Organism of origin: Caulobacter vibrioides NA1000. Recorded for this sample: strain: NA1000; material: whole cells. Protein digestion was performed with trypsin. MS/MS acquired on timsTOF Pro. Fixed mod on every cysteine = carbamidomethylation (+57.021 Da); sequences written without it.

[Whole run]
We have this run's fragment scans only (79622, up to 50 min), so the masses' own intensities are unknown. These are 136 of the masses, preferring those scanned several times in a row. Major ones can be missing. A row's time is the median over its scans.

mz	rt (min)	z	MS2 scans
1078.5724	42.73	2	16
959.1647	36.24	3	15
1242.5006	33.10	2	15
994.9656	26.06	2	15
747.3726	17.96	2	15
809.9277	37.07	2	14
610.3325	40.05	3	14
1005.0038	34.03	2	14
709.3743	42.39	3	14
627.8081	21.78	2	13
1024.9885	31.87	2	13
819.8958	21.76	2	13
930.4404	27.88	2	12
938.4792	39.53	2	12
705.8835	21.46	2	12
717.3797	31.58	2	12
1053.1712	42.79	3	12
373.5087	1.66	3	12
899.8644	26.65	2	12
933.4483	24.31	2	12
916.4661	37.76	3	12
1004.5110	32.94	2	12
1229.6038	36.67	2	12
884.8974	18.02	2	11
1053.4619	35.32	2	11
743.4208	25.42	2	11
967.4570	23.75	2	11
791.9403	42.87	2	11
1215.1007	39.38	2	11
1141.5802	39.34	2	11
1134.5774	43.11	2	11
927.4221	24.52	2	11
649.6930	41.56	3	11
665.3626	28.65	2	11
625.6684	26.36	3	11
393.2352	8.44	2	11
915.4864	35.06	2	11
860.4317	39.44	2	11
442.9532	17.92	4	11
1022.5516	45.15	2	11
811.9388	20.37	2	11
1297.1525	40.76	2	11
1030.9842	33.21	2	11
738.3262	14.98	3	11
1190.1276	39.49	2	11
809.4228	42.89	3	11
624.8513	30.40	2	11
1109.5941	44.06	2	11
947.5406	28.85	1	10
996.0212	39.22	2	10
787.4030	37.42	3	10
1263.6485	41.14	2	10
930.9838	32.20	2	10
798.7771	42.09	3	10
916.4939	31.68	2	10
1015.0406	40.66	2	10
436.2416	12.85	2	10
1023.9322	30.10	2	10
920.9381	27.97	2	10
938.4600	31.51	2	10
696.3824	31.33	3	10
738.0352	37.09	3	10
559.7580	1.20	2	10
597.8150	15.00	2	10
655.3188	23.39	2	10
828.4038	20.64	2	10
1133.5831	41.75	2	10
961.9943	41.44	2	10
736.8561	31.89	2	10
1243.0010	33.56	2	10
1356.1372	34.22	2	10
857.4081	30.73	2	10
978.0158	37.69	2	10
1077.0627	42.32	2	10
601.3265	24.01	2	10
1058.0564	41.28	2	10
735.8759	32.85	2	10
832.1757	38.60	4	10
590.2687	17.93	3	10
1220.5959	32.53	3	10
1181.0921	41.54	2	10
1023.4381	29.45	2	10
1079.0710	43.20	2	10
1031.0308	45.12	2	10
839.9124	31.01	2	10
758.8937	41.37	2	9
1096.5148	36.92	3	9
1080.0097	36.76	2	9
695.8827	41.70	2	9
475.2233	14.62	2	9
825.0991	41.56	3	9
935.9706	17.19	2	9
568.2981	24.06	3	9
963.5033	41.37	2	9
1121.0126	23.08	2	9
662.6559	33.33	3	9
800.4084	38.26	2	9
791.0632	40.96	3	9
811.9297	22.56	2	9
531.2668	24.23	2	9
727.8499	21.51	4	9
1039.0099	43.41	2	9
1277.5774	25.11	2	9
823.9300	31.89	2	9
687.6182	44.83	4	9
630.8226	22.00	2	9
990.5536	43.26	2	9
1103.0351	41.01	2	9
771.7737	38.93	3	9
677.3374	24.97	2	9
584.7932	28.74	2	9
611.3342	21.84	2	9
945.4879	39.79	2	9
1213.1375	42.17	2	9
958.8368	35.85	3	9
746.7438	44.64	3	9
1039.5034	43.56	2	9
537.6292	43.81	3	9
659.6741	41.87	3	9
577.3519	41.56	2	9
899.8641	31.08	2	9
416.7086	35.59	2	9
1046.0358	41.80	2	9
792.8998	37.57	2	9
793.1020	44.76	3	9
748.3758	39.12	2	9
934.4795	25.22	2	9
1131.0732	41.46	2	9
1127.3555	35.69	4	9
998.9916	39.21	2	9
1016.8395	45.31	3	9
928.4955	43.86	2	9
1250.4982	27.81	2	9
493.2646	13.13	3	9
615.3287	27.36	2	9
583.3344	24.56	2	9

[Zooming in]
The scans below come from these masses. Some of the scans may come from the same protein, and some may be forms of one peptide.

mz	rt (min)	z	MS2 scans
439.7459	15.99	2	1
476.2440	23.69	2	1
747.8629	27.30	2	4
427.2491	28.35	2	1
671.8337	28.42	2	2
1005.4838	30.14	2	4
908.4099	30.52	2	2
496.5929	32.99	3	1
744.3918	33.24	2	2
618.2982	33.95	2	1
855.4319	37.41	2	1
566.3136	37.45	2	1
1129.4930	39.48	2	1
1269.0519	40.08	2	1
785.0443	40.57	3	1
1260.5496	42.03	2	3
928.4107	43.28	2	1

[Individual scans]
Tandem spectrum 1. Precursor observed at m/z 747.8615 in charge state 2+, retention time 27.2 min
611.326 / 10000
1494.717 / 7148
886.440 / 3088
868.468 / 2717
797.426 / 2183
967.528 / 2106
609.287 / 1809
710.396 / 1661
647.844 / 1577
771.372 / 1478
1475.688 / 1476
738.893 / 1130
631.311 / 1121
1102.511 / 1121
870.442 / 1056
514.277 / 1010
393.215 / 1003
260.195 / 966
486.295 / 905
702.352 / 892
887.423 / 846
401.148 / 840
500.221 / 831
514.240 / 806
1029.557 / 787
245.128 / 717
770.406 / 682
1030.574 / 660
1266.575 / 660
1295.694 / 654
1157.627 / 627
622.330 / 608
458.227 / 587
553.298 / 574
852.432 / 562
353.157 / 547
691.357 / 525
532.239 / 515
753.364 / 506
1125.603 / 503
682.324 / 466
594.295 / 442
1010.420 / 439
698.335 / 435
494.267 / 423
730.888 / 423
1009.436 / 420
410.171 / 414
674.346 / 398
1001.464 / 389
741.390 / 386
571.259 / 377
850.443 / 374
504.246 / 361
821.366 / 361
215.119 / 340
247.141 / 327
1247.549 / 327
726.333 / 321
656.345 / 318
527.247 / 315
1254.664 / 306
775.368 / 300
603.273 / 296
Proposed sequence: TKYTDPDGMPELK
Reliability: 99%
Matched peaks:
260.195 → y2
393.215 → b3
486.295 → y4
494.267 → b4
609.287 → b5
656.345 → y6-H2O
674.346 → y6
771.372 → y7-H2O
821.366 → b7
886.440 → y8
1001.464 → y9
1009.436 → b9
1102.511 → y10
1247.549 → y11-H2O
1494.717 → precursor

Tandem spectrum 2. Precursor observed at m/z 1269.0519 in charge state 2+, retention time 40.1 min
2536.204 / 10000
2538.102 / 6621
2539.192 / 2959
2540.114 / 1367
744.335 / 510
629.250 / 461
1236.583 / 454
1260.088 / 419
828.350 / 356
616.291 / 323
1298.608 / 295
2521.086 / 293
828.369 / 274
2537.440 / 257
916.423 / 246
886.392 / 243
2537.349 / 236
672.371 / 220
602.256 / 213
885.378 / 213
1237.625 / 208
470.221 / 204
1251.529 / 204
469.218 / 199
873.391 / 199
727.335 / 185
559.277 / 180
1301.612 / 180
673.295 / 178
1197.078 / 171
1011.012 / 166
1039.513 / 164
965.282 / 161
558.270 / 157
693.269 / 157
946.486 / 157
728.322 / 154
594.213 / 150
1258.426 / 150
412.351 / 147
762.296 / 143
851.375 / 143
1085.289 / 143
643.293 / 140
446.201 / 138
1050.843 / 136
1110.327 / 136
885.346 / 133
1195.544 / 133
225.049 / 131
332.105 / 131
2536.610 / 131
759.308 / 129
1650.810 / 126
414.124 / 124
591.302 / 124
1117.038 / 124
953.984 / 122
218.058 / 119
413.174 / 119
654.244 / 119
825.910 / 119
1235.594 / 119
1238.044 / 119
Proposed sequence: GCNILDAQQFDDQETGQFFM(ox)R via the M+1 peak
Reliability: 75%
Other possibilities: other (25%)
Matched peaks:
218.058 → b2
332.105 → b3
469.218 → y3
558.270 → b5
559.277 → b5 isotope
616.291 → y4
673.295 → b6
744.335 → b7

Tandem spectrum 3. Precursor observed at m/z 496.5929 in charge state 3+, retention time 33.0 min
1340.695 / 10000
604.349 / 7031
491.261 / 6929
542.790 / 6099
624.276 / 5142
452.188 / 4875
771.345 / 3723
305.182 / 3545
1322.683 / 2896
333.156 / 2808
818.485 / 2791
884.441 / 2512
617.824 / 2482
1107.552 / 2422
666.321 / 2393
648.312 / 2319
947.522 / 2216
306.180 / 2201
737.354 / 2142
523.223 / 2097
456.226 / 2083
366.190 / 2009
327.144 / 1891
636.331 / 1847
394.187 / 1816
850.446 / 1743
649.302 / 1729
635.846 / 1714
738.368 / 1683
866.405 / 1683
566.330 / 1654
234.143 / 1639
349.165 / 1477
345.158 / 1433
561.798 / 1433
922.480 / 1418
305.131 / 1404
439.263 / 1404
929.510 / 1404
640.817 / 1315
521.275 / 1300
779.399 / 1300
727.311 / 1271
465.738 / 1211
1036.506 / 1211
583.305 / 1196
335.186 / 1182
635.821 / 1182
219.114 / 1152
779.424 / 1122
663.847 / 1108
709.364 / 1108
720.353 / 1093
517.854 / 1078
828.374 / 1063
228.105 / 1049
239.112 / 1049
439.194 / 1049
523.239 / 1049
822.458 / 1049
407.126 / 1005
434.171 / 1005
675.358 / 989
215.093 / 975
Proposed sequence: FANAHETLIWASK
Reliability: 99%
Matched peaks:
219.114 → b2
234.143 → y2
305.182 → y3
327.144 → WAS-H2O internal
333.156 → b3
345.158 → WAS internal
394.187 → ANAH internal
439.194 → AHET internal
452.188 → NAHE internal
491.261 → y4
523.239 → b5-H2O
542.790 → y9++
583.305 → b10-H2O++
604.349 → y5
771.345 → b7
818.485 → y7
866.405 → b8-H2O
884.441 → b8
929.510 → y8-H2O
947.522 → y8
1322.683 → y12-H2O
1340.695 → y12

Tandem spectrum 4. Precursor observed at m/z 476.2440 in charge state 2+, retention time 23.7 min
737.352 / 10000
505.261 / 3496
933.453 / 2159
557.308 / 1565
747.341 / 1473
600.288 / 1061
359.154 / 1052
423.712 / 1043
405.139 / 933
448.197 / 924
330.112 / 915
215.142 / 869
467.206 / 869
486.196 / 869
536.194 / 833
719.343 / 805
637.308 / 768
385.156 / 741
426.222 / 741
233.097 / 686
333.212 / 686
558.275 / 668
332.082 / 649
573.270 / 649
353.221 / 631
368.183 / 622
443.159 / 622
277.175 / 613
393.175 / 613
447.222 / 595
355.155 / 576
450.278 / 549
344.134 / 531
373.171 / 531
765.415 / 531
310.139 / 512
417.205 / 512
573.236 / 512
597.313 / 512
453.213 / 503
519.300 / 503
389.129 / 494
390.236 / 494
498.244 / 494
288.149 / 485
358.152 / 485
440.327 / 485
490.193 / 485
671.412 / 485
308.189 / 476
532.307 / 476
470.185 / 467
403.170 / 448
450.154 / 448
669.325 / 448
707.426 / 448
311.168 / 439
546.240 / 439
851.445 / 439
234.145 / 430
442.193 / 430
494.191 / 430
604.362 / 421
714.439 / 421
Proposed sequence: TLTMN(deam)GVSK
Reliability: 98%
Matched peaks:
215.142 → b2
234.145 → y2
310.139 → y6-NH3++
333.212 → y3
359.154 → N(deam)GVS internal
390.236 → y4
417.205 → y8-NH3++
447.222 → b4
505.261 → y5
719.343 → y7-H2O
737.352 → y7

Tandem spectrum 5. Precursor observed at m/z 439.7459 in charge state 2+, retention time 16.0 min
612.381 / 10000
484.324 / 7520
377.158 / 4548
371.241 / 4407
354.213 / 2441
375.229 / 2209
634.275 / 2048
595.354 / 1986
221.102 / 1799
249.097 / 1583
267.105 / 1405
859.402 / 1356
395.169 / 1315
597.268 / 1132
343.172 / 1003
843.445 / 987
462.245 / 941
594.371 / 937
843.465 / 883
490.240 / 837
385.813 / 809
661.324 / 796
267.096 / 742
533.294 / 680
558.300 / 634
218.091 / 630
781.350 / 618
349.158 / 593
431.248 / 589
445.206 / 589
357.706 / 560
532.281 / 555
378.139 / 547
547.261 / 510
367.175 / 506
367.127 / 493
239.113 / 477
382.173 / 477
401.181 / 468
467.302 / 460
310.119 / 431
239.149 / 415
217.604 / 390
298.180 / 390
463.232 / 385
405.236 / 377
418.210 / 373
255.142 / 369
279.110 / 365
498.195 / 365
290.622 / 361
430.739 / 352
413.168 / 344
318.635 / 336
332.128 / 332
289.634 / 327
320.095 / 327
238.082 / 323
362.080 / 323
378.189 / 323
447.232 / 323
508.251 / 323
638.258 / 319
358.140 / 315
Proposed sequence: EHQLPVR
Reliability: 99%
Matched peaks:
239.113 → a2
249.097 → b2-H2O
267.105 → b2
298.180 → y5-NH3++
354.213 → y3-NH3
367.175 → a3
371.241 → y3
375.229 → y6++
377.158 → b3-H2O
378.139 → b3-NH3
395.169 → b3
430.739 → precursor-H2O++
467.302 → y4-NH3
484.324 → y4
490.240 → b4-H2O
508.251 → b4
595.354 → y5-NH3
612.381 → y5

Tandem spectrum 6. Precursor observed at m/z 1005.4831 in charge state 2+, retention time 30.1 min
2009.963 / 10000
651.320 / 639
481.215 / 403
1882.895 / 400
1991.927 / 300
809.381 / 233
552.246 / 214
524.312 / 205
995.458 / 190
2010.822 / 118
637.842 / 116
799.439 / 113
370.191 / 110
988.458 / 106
Proposed sequence: GAHSQAVSAADTDQFYLTK
Reliability: 90%
Matched peaks:
481.215 → b5
524.312 → y4
552.246 → b6
651.320 → b7
799.439 → y6
809.381 → b9
995.458 → b11
2009.963 → precursor

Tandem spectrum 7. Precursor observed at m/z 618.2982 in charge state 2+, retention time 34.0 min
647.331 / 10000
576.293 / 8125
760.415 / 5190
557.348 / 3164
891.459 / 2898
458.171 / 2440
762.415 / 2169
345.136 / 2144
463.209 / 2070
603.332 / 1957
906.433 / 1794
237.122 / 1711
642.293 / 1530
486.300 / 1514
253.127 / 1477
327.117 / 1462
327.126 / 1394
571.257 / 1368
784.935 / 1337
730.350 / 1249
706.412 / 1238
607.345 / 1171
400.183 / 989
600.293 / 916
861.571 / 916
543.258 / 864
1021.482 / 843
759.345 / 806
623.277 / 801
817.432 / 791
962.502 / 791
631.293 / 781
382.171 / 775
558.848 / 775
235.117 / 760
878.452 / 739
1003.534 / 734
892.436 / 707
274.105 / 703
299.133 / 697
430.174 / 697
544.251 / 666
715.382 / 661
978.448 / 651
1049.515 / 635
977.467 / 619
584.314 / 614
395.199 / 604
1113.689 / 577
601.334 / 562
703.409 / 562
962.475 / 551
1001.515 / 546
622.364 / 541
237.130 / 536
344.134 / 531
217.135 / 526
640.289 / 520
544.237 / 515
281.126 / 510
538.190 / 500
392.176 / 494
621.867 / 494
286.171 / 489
Proposed sequence: EGSAMLALACGR
Reliability: 99%
Matched peaks:
274.105 → b3
327.126 → b4-H2O
345.136 → b4
392.176 → y3
458.171 → b5-H2O
463.209 → y4
571.257 → b6-H2O
576.293 → y5
642.293 → b7-H2O
647.331 → y6
760.415 → y7
891.459 → y8
962.502 → y9
1049.515 → y10

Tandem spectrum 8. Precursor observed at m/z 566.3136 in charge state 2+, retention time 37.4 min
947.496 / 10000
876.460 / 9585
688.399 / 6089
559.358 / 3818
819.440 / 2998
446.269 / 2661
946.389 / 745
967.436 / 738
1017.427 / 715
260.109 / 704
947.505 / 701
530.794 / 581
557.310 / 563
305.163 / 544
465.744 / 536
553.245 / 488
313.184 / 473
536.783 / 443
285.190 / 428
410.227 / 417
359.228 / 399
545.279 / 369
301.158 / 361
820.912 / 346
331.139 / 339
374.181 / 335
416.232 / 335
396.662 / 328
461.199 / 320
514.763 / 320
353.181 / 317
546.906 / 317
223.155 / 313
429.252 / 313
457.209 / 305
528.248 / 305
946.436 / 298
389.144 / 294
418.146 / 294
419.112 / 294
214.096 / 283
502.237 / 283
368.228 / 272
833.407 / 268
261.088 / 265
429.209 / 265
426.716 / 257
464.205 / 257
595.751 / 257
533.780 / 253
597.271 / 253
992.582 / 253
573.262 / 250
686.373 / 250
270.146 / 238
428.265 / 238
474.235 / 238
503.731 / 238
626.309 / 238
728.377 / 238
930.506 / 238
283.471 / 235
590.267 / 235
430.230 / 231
Proposed sequence: ALAGMELSALR
Reliability: 99%
Matched peaks:
261.088 → ME internal
285.190 → a4
313.184 → b4
410.227 → y7++
428.265 → y4-H2O
429.252 → y4-NH3
446.269 → y4
465.744 → y9-NH3++
530.794 → y10++
557.310 → precursor-H2O++
559.358 → y5
573.262 → b6
688.399 → y6
819.440 → y7
876.460 → y8
947.496 → y9

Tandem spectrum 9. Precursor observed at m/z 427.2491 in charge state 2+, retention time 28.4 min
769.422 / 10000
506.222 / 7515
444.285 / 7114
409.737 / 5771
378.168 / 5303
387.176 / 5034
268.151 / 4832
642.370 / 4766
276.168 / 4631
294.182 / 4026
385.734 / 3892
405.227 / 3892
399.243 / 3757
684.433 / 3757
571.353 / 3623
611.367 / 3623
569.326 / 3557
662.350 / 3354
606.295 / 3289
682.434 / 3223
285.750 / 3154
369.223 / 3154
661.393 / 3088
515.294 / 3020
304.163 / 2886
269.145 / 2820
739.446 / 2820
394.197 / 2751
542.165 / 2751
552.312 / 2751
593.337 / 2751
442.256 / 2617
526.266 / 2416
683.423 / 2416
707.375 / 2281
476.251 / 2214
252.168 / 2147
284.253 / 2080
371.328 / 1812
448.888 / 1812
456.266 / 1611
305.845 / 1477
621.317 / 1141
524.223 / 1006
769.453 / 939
Proposed sequence: NGLKFFK
Reliability: 70%
Other possibilities: other (30%)
Matched peaks:
276.168 → y2-H2O
294.182 → y2
552.312 → y4-NH3
682.434 → y5
707.375 → b6
739.446 → y6

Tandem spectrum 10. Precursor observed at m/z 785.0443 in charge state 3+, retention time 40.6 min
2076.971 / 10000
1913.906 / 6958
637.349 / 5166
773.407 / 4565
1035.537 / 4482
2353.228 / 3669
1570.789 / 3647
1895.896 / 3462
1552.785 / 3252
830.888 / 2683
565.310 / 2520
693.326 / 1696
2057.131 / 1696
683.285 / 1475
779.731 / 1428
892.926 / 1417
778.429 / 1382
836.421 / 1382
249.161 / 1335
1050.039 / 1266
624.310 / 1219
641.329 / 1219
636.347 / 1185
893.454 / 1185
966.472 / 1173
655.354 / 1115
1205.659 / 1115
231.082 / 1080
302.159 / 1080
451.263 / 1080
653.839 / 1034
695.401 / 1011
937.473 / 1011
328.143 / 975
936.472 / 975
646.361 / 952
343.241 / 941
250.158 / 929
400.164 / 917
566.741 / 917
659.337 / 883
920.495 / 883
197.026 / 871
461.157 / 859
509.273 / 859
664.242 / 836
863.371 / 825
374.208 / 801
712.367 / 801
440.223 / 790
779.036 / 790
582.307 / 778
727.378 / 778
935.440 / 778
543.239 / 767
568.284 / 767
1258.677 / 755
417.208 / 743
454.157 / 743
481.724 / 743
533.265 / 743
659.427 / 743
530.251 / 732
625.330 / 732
Proposed sequence: IYYEDTDFTGIVYHANYLR
Reliability: 99%
Matched peaks:
249.161 → a2
440.223 → b3
451.263 → y3
565.310 → y4
636.347 → y5
727.378 → y12++
773.407 → y6
779.036 → precursor-H2O+++
892.926 → y15++
936.472 → y7
937.473 → y7 isotope
1035.537 → y8
1205.659 → y10
1895.896 → y16-H2O
1913.906 → y16
2076.971 → y17

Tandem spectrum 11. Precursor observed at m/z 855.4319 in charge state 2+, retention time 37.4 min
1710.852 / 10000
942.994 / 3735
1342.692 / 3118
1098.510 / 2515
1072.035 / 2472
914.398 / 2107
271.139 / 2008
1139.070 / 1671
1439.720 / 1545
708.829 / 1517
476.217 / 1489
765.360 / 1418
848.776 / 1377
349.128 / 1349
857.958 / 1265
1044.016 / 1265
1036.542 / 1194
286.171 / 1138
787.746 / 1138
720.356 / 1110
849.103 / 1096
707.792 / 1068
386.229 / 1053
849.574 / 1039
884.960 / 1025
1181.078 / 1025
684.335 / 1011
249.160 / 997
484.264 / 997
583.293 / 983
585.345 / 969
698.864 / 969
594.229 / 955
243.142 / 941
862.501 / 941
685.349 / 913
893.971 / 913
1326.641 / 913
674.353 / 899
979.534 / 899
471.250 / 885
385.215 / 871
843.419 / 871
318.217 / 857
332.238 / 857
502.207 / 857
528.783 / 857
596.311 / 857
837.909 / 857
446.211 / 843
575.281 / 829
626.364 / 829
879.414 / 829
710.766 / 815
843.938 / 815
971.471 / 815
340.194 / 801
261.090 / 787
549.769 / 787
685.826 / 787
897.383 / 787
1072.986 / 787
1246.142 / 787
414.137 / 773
Proposed sequence: NGVIDILADDEAHATR
Reliability: 90%
Matched peaks:
243.142 → a3
271.139 → b3
484.264 → y4
549.769 → y10++
684.335 → y6
708.829 → b14-H2O++
720.356 → y13++
897.383 → y8-NH3
914.398 → y8
1098.510 → y10
1326.641 → y12
1439.720 → y13

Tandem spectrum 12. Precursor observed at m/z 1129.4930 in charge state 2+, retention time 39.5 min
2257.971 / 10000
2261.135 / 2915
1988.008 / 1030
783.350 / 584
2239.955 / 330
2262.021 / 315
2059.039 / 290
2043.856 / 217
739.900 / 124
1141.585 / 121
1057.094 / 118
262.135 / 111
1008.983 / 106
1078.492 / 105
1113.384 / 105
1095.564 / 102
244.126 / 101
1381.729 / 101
Proposed sequence: VDAVDDHWDQFESFAAYDK
Reliability: 60%
Other possibilities: other (40%)
Matched peaks:
244.126 → y2-H2O
262.135 → y2
2043.856 → y17
2257.971 → precursor

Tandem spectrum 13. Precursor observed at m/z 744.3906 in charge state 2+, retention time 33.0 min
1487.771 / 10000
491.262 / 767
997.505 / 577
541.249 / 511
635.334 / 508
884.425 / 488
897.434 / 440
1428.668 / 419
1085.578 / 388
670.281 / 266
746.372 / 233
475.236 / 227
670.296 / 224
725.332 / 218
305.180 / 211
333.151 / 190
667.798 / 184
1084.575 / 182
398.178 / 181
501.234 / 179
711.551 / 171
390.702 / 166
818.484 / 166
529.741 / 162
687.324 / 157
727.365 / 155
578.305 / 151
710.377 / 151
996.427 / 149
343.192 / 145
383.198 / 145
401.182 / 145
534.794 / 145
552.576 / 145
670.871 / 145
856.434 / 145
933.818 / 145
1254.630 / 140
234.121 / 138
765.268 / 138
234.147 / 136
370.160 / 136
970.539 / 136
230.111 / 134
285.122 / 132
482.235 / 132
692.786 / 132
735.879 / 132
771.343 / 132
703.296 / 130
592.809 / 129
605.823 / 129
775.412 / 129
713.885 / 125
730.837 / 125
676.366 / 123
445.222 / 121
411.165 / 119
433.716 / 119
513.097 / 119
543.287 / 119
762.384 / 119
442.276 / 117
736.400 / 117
Same neutral mass as scan 3, in a different charge state and at about the same time. Recurring here: that scan's b3, b7, b8, y2, y3, y4 and y7.
Proposed sequence: FANAHETLIWASK
Reliability: 99%
Matched peaks:
234.147 → y2
305.180 → y3
333.151 → b3
433.716 → b8-H2O++
491.262 → y4
541.249 → b5
578.305 → y10++
635.334 → y11++
670.296 → b6
735.879 → precursor-NH3++
771.343 → b7
818.484 → y7
856.434 → a8
884.425 → b8
997.505 → b9
1084.575 → y9
1254.630 → b11
1487.771 → precursor

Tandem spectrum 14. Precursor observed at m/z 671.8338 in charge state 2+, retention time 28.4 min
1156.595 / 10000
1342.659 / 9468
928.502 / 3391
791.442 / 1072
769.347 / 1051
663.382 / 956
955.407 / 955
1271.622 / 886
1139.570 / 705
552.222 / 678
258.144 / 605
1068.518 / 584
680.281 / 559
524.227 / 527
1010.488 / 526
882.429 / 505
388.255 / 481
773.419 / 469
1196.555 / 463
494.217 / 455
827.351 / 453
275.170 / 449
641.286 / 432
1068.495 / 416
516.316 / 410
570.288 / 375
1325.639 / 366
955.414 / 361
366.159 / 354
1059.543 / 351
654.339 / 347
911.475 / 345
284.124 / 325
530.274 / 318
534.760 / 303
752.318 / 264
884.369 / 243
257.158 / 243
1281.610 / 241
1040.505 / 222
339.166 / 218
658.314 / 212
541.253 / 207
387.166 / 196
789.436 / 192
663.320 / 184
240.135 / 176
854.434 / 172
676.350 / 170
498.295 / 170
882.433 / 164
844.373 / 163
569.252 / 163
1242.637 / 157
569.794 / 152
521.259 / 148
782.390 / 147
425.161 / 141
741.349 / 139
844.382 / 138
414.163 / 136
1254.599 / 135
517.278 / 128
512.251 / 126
Proposed sequence: ADPMHQFQIQK
Reliability: 99%
Matched peaks:
258.144 → y2-NH3
275.170 → y2
284.124 → b3
366.159 → PMH internal
388.255 → y3
494.217 → PMHQ internal
516.316 → y4
517.278 → QFQI internal
524.227 → a5
530.274 → y8++
541.253 → HQFQ internal
552.222 → b5
570.288 → y9-NH3++
641.286 → PMHQF internal
663.320 → precursor-NH3++
663.382 → y5
680.281 → b6
769.347 → PMHQFQ internal
791.442 → y6
827.351 → b7
911.475 → y7-NH3
928.502 → y7
955.407 → b8
1040.505 → a9
1059.543 → y8
1068.495 → b9
1139.570 → y9-NH3
1156.595 → y9
1196.555 → b10
1254.599 → y10-NH3
1271.622 → y10
1342.659 → precursor

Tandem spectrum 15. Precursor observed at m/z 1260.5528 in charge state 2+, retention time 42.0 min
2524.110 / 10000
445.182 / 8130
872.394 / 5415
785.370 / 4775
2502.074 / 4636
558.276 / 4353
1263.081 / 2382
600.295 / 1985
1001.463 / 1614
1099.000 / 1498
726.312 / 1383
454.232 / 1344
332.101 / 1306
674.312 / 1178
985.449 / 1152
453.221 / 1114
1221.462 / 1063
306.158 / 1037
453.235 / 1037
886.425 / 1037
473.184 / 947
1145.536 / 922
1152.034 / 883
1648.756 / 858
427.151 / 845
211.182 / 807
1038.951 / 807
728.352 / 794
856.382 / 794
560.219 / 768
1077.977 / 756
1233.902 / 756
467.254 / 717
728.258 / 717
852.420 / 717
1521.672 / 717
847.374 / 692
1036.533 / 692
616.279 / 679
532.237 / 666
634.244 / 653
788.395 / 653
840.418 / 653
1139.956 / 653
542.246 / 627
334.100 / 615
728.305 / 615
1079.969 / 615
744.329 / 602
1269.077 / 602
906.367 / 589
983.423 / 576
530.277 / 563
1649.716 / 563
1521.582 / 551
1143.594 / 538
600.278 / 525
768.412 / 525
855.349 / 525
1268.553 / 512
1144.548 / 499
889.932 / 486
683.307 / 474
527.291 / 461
Proposed sequence: GCNILDAQQFDDQETGQFFMR
Reliability: 99%
Matched peaks:
306.158 → y2
332.101 → b3
445.182 → b4
453.221 → y3
530.277 → a5
558.276 → b5
600.295 → y4
726.312 → b7-H2O
728.352 → y5
744.329 → b7
785.370 → y6
872.394 → b8
886.425 → y7
983.423 → b9-NH3
1152.034 → y19++

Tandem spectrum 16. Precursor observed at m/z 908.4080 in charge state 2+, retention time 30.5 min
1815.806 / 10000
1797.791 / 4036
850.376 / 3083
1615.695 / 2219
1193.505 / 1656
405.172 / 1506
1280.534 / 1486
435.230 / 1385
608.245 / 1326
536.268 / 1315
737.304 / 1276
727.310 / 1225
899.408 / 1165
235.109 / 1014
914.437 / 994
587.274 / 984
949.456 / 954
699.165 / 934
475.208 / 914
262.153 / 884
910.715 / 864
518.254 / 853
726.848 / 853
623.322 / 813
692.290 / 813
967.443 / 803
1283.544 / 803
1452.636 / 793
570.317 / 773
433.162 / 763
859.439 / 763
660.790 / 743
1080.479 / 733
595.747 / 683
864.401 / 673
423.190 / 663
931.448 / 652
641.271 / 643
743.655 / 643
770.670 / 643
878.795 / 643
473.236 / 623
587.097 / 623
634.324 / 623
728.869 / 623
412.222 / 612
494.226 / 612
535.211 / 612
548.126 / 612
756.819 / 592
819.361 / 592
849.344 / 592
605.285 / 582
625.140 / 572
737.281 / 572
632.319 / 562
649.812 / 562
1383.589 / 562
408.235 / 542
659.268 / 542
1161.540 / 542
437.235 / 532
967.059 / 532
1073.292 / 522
Proposed sequence: ISYATSN(deam)EVLEDACSR
Reliability: 95%
Matched peaks:
262.153 → y2
423.190 → SYAT internal
435.230 → b4
475.208 → y4-H2O
518.254 → b5-H2O
536.268 → b5
605.285 → b6-H2O
608.245 → y5
737.281 → y6
850.376 → y7
899.408 → precursor-H2O++
931.448 → y8-H2O
949.456 → y8
1193.505 → y10
1280.534 → y11
1452.636 → y13
1615.695 → y14
1815.806 → precursor

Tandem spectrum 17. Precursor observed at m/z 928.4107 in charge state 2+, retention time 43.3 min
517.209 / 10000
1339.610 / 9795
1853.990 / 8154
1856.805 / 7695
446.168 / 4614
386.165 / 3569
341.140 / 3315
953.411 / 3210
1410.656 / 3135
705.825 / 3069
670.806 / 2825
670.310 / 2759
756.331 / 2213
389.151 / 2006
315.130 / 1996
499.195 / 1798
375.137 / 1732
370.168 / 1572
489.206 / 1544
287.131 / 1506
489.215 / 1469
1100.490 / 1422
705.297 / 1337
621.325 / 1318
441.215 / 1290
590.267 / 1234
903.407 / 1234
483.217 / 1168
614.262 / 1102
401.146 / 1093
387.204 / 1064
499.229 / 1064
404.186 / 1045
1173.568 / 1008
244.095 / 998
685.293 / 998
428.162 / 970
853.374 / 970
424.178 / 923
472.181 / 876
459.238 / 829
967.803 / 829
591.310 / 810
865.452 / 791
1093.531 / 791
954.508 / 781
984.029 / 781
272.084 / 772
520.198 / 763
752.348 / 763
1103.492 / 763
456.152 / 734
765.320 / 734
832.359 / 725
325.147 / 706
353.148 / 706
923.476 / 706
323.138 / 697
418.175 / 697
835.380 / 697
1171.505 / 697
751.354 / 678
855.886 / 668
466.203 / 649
Proposed sequence: ADGAMAPAAFTFDWGDGR
Reliability: 99%
Matched peaks:
244.095 → b3
315.130 → b4
387.204 → PAAF internal
404.186 → y4
418.175 → a5
428.162 → b5-H2O
446.168 → b5
489.215 → a6
499.195 → b6-H2O
517.209 → b6
590.267 → y5
614.262 → b7
670.310 → y12++
670.806 → y12++ isotope
685.293 → b8
705.297 → y6
705.825 → y13++
756.331 → b9
835.380 → y16++
903.407 → b10
953.411 → y8
1100.490 → y9
1171.505 → y10
1339.610 → y12
1410.656 → y13

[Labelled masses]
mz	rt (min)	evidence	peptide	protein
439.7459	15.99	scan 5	EHQLPVR	Short-chain acyl-CoA hydrolase (A0A0H3CC32)
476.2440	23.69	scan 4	TLTMN(deam)GVSK	Aminotransferase (A0A0H3C8I0)
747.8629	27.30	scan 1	TKYTDPDGMPELK	Aminotransferase (A0A0H3C8I0)
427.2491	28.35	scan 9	NGLKFFK (uncertain)	atpB, if the peptide is right
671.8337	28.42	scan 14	ADPMHQFQIQK	atpB
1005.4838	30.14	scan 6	GAHSQAVSAADTDQFYLTK	qoxC
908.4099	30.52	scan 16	ISYATSN(deam)EVLEDACSR	Aminotransferase (A0A0H3C8I0)
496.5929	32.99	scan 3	FANAHETLIWASK	ccrMIM
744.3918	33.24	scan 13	FANAHETLIWASK	ccrMIM
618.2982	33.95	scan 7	EGSAMLALACGR	flbE
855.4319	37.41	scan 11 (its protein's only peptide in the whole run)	NGVIDILADDEAHATR	Biotin carboxylase (A0A0H3CBA7) (rests on one peptide)
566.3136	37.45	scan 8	ALAGMELSALR	N-formylglutamate deformylase (A0A0H3C4L3)
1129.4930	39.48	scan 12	VDAVDDHWDQFESFAAYDK (uncertain)	ccrMIM, if the peptide is right
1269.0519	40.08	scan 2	GCNILDAQQFDDQETGQFFM(ox)R via the M+1 peak (uncertain)	purU, if the peptide is right
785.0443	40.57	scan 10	IYYEDTDFTGIVYHANYLR	Short-chain acyl-CoA hydrolase (A0A0H3CC32)
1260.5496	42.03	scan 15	GCNILDAQQFDDQETGQFFMR	purU
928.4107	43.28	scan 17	ADGAMAPAAFTFDWGDGR	flbE

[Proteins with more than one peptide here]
- Scans 1, 4 and 16: 3 peptides of Aminotransferase (CCNA_01603, A0A0H3C8I0). These scans cover residues 62-74, 231-239 and 376-391 of its 400 residues.
- Scans 5 and 10: 2 peptides of Short-chain acyl-CoA hydrolase (CCNA_03342, A0A0H3CC32). These scans cover residues 13-38 of its 147 residues.
- Scans 7 and 17: 2 peptides of Protein FlbE (flbE, Q04953). These scans cover residues 87-98 and 163-180 of its 212 residues.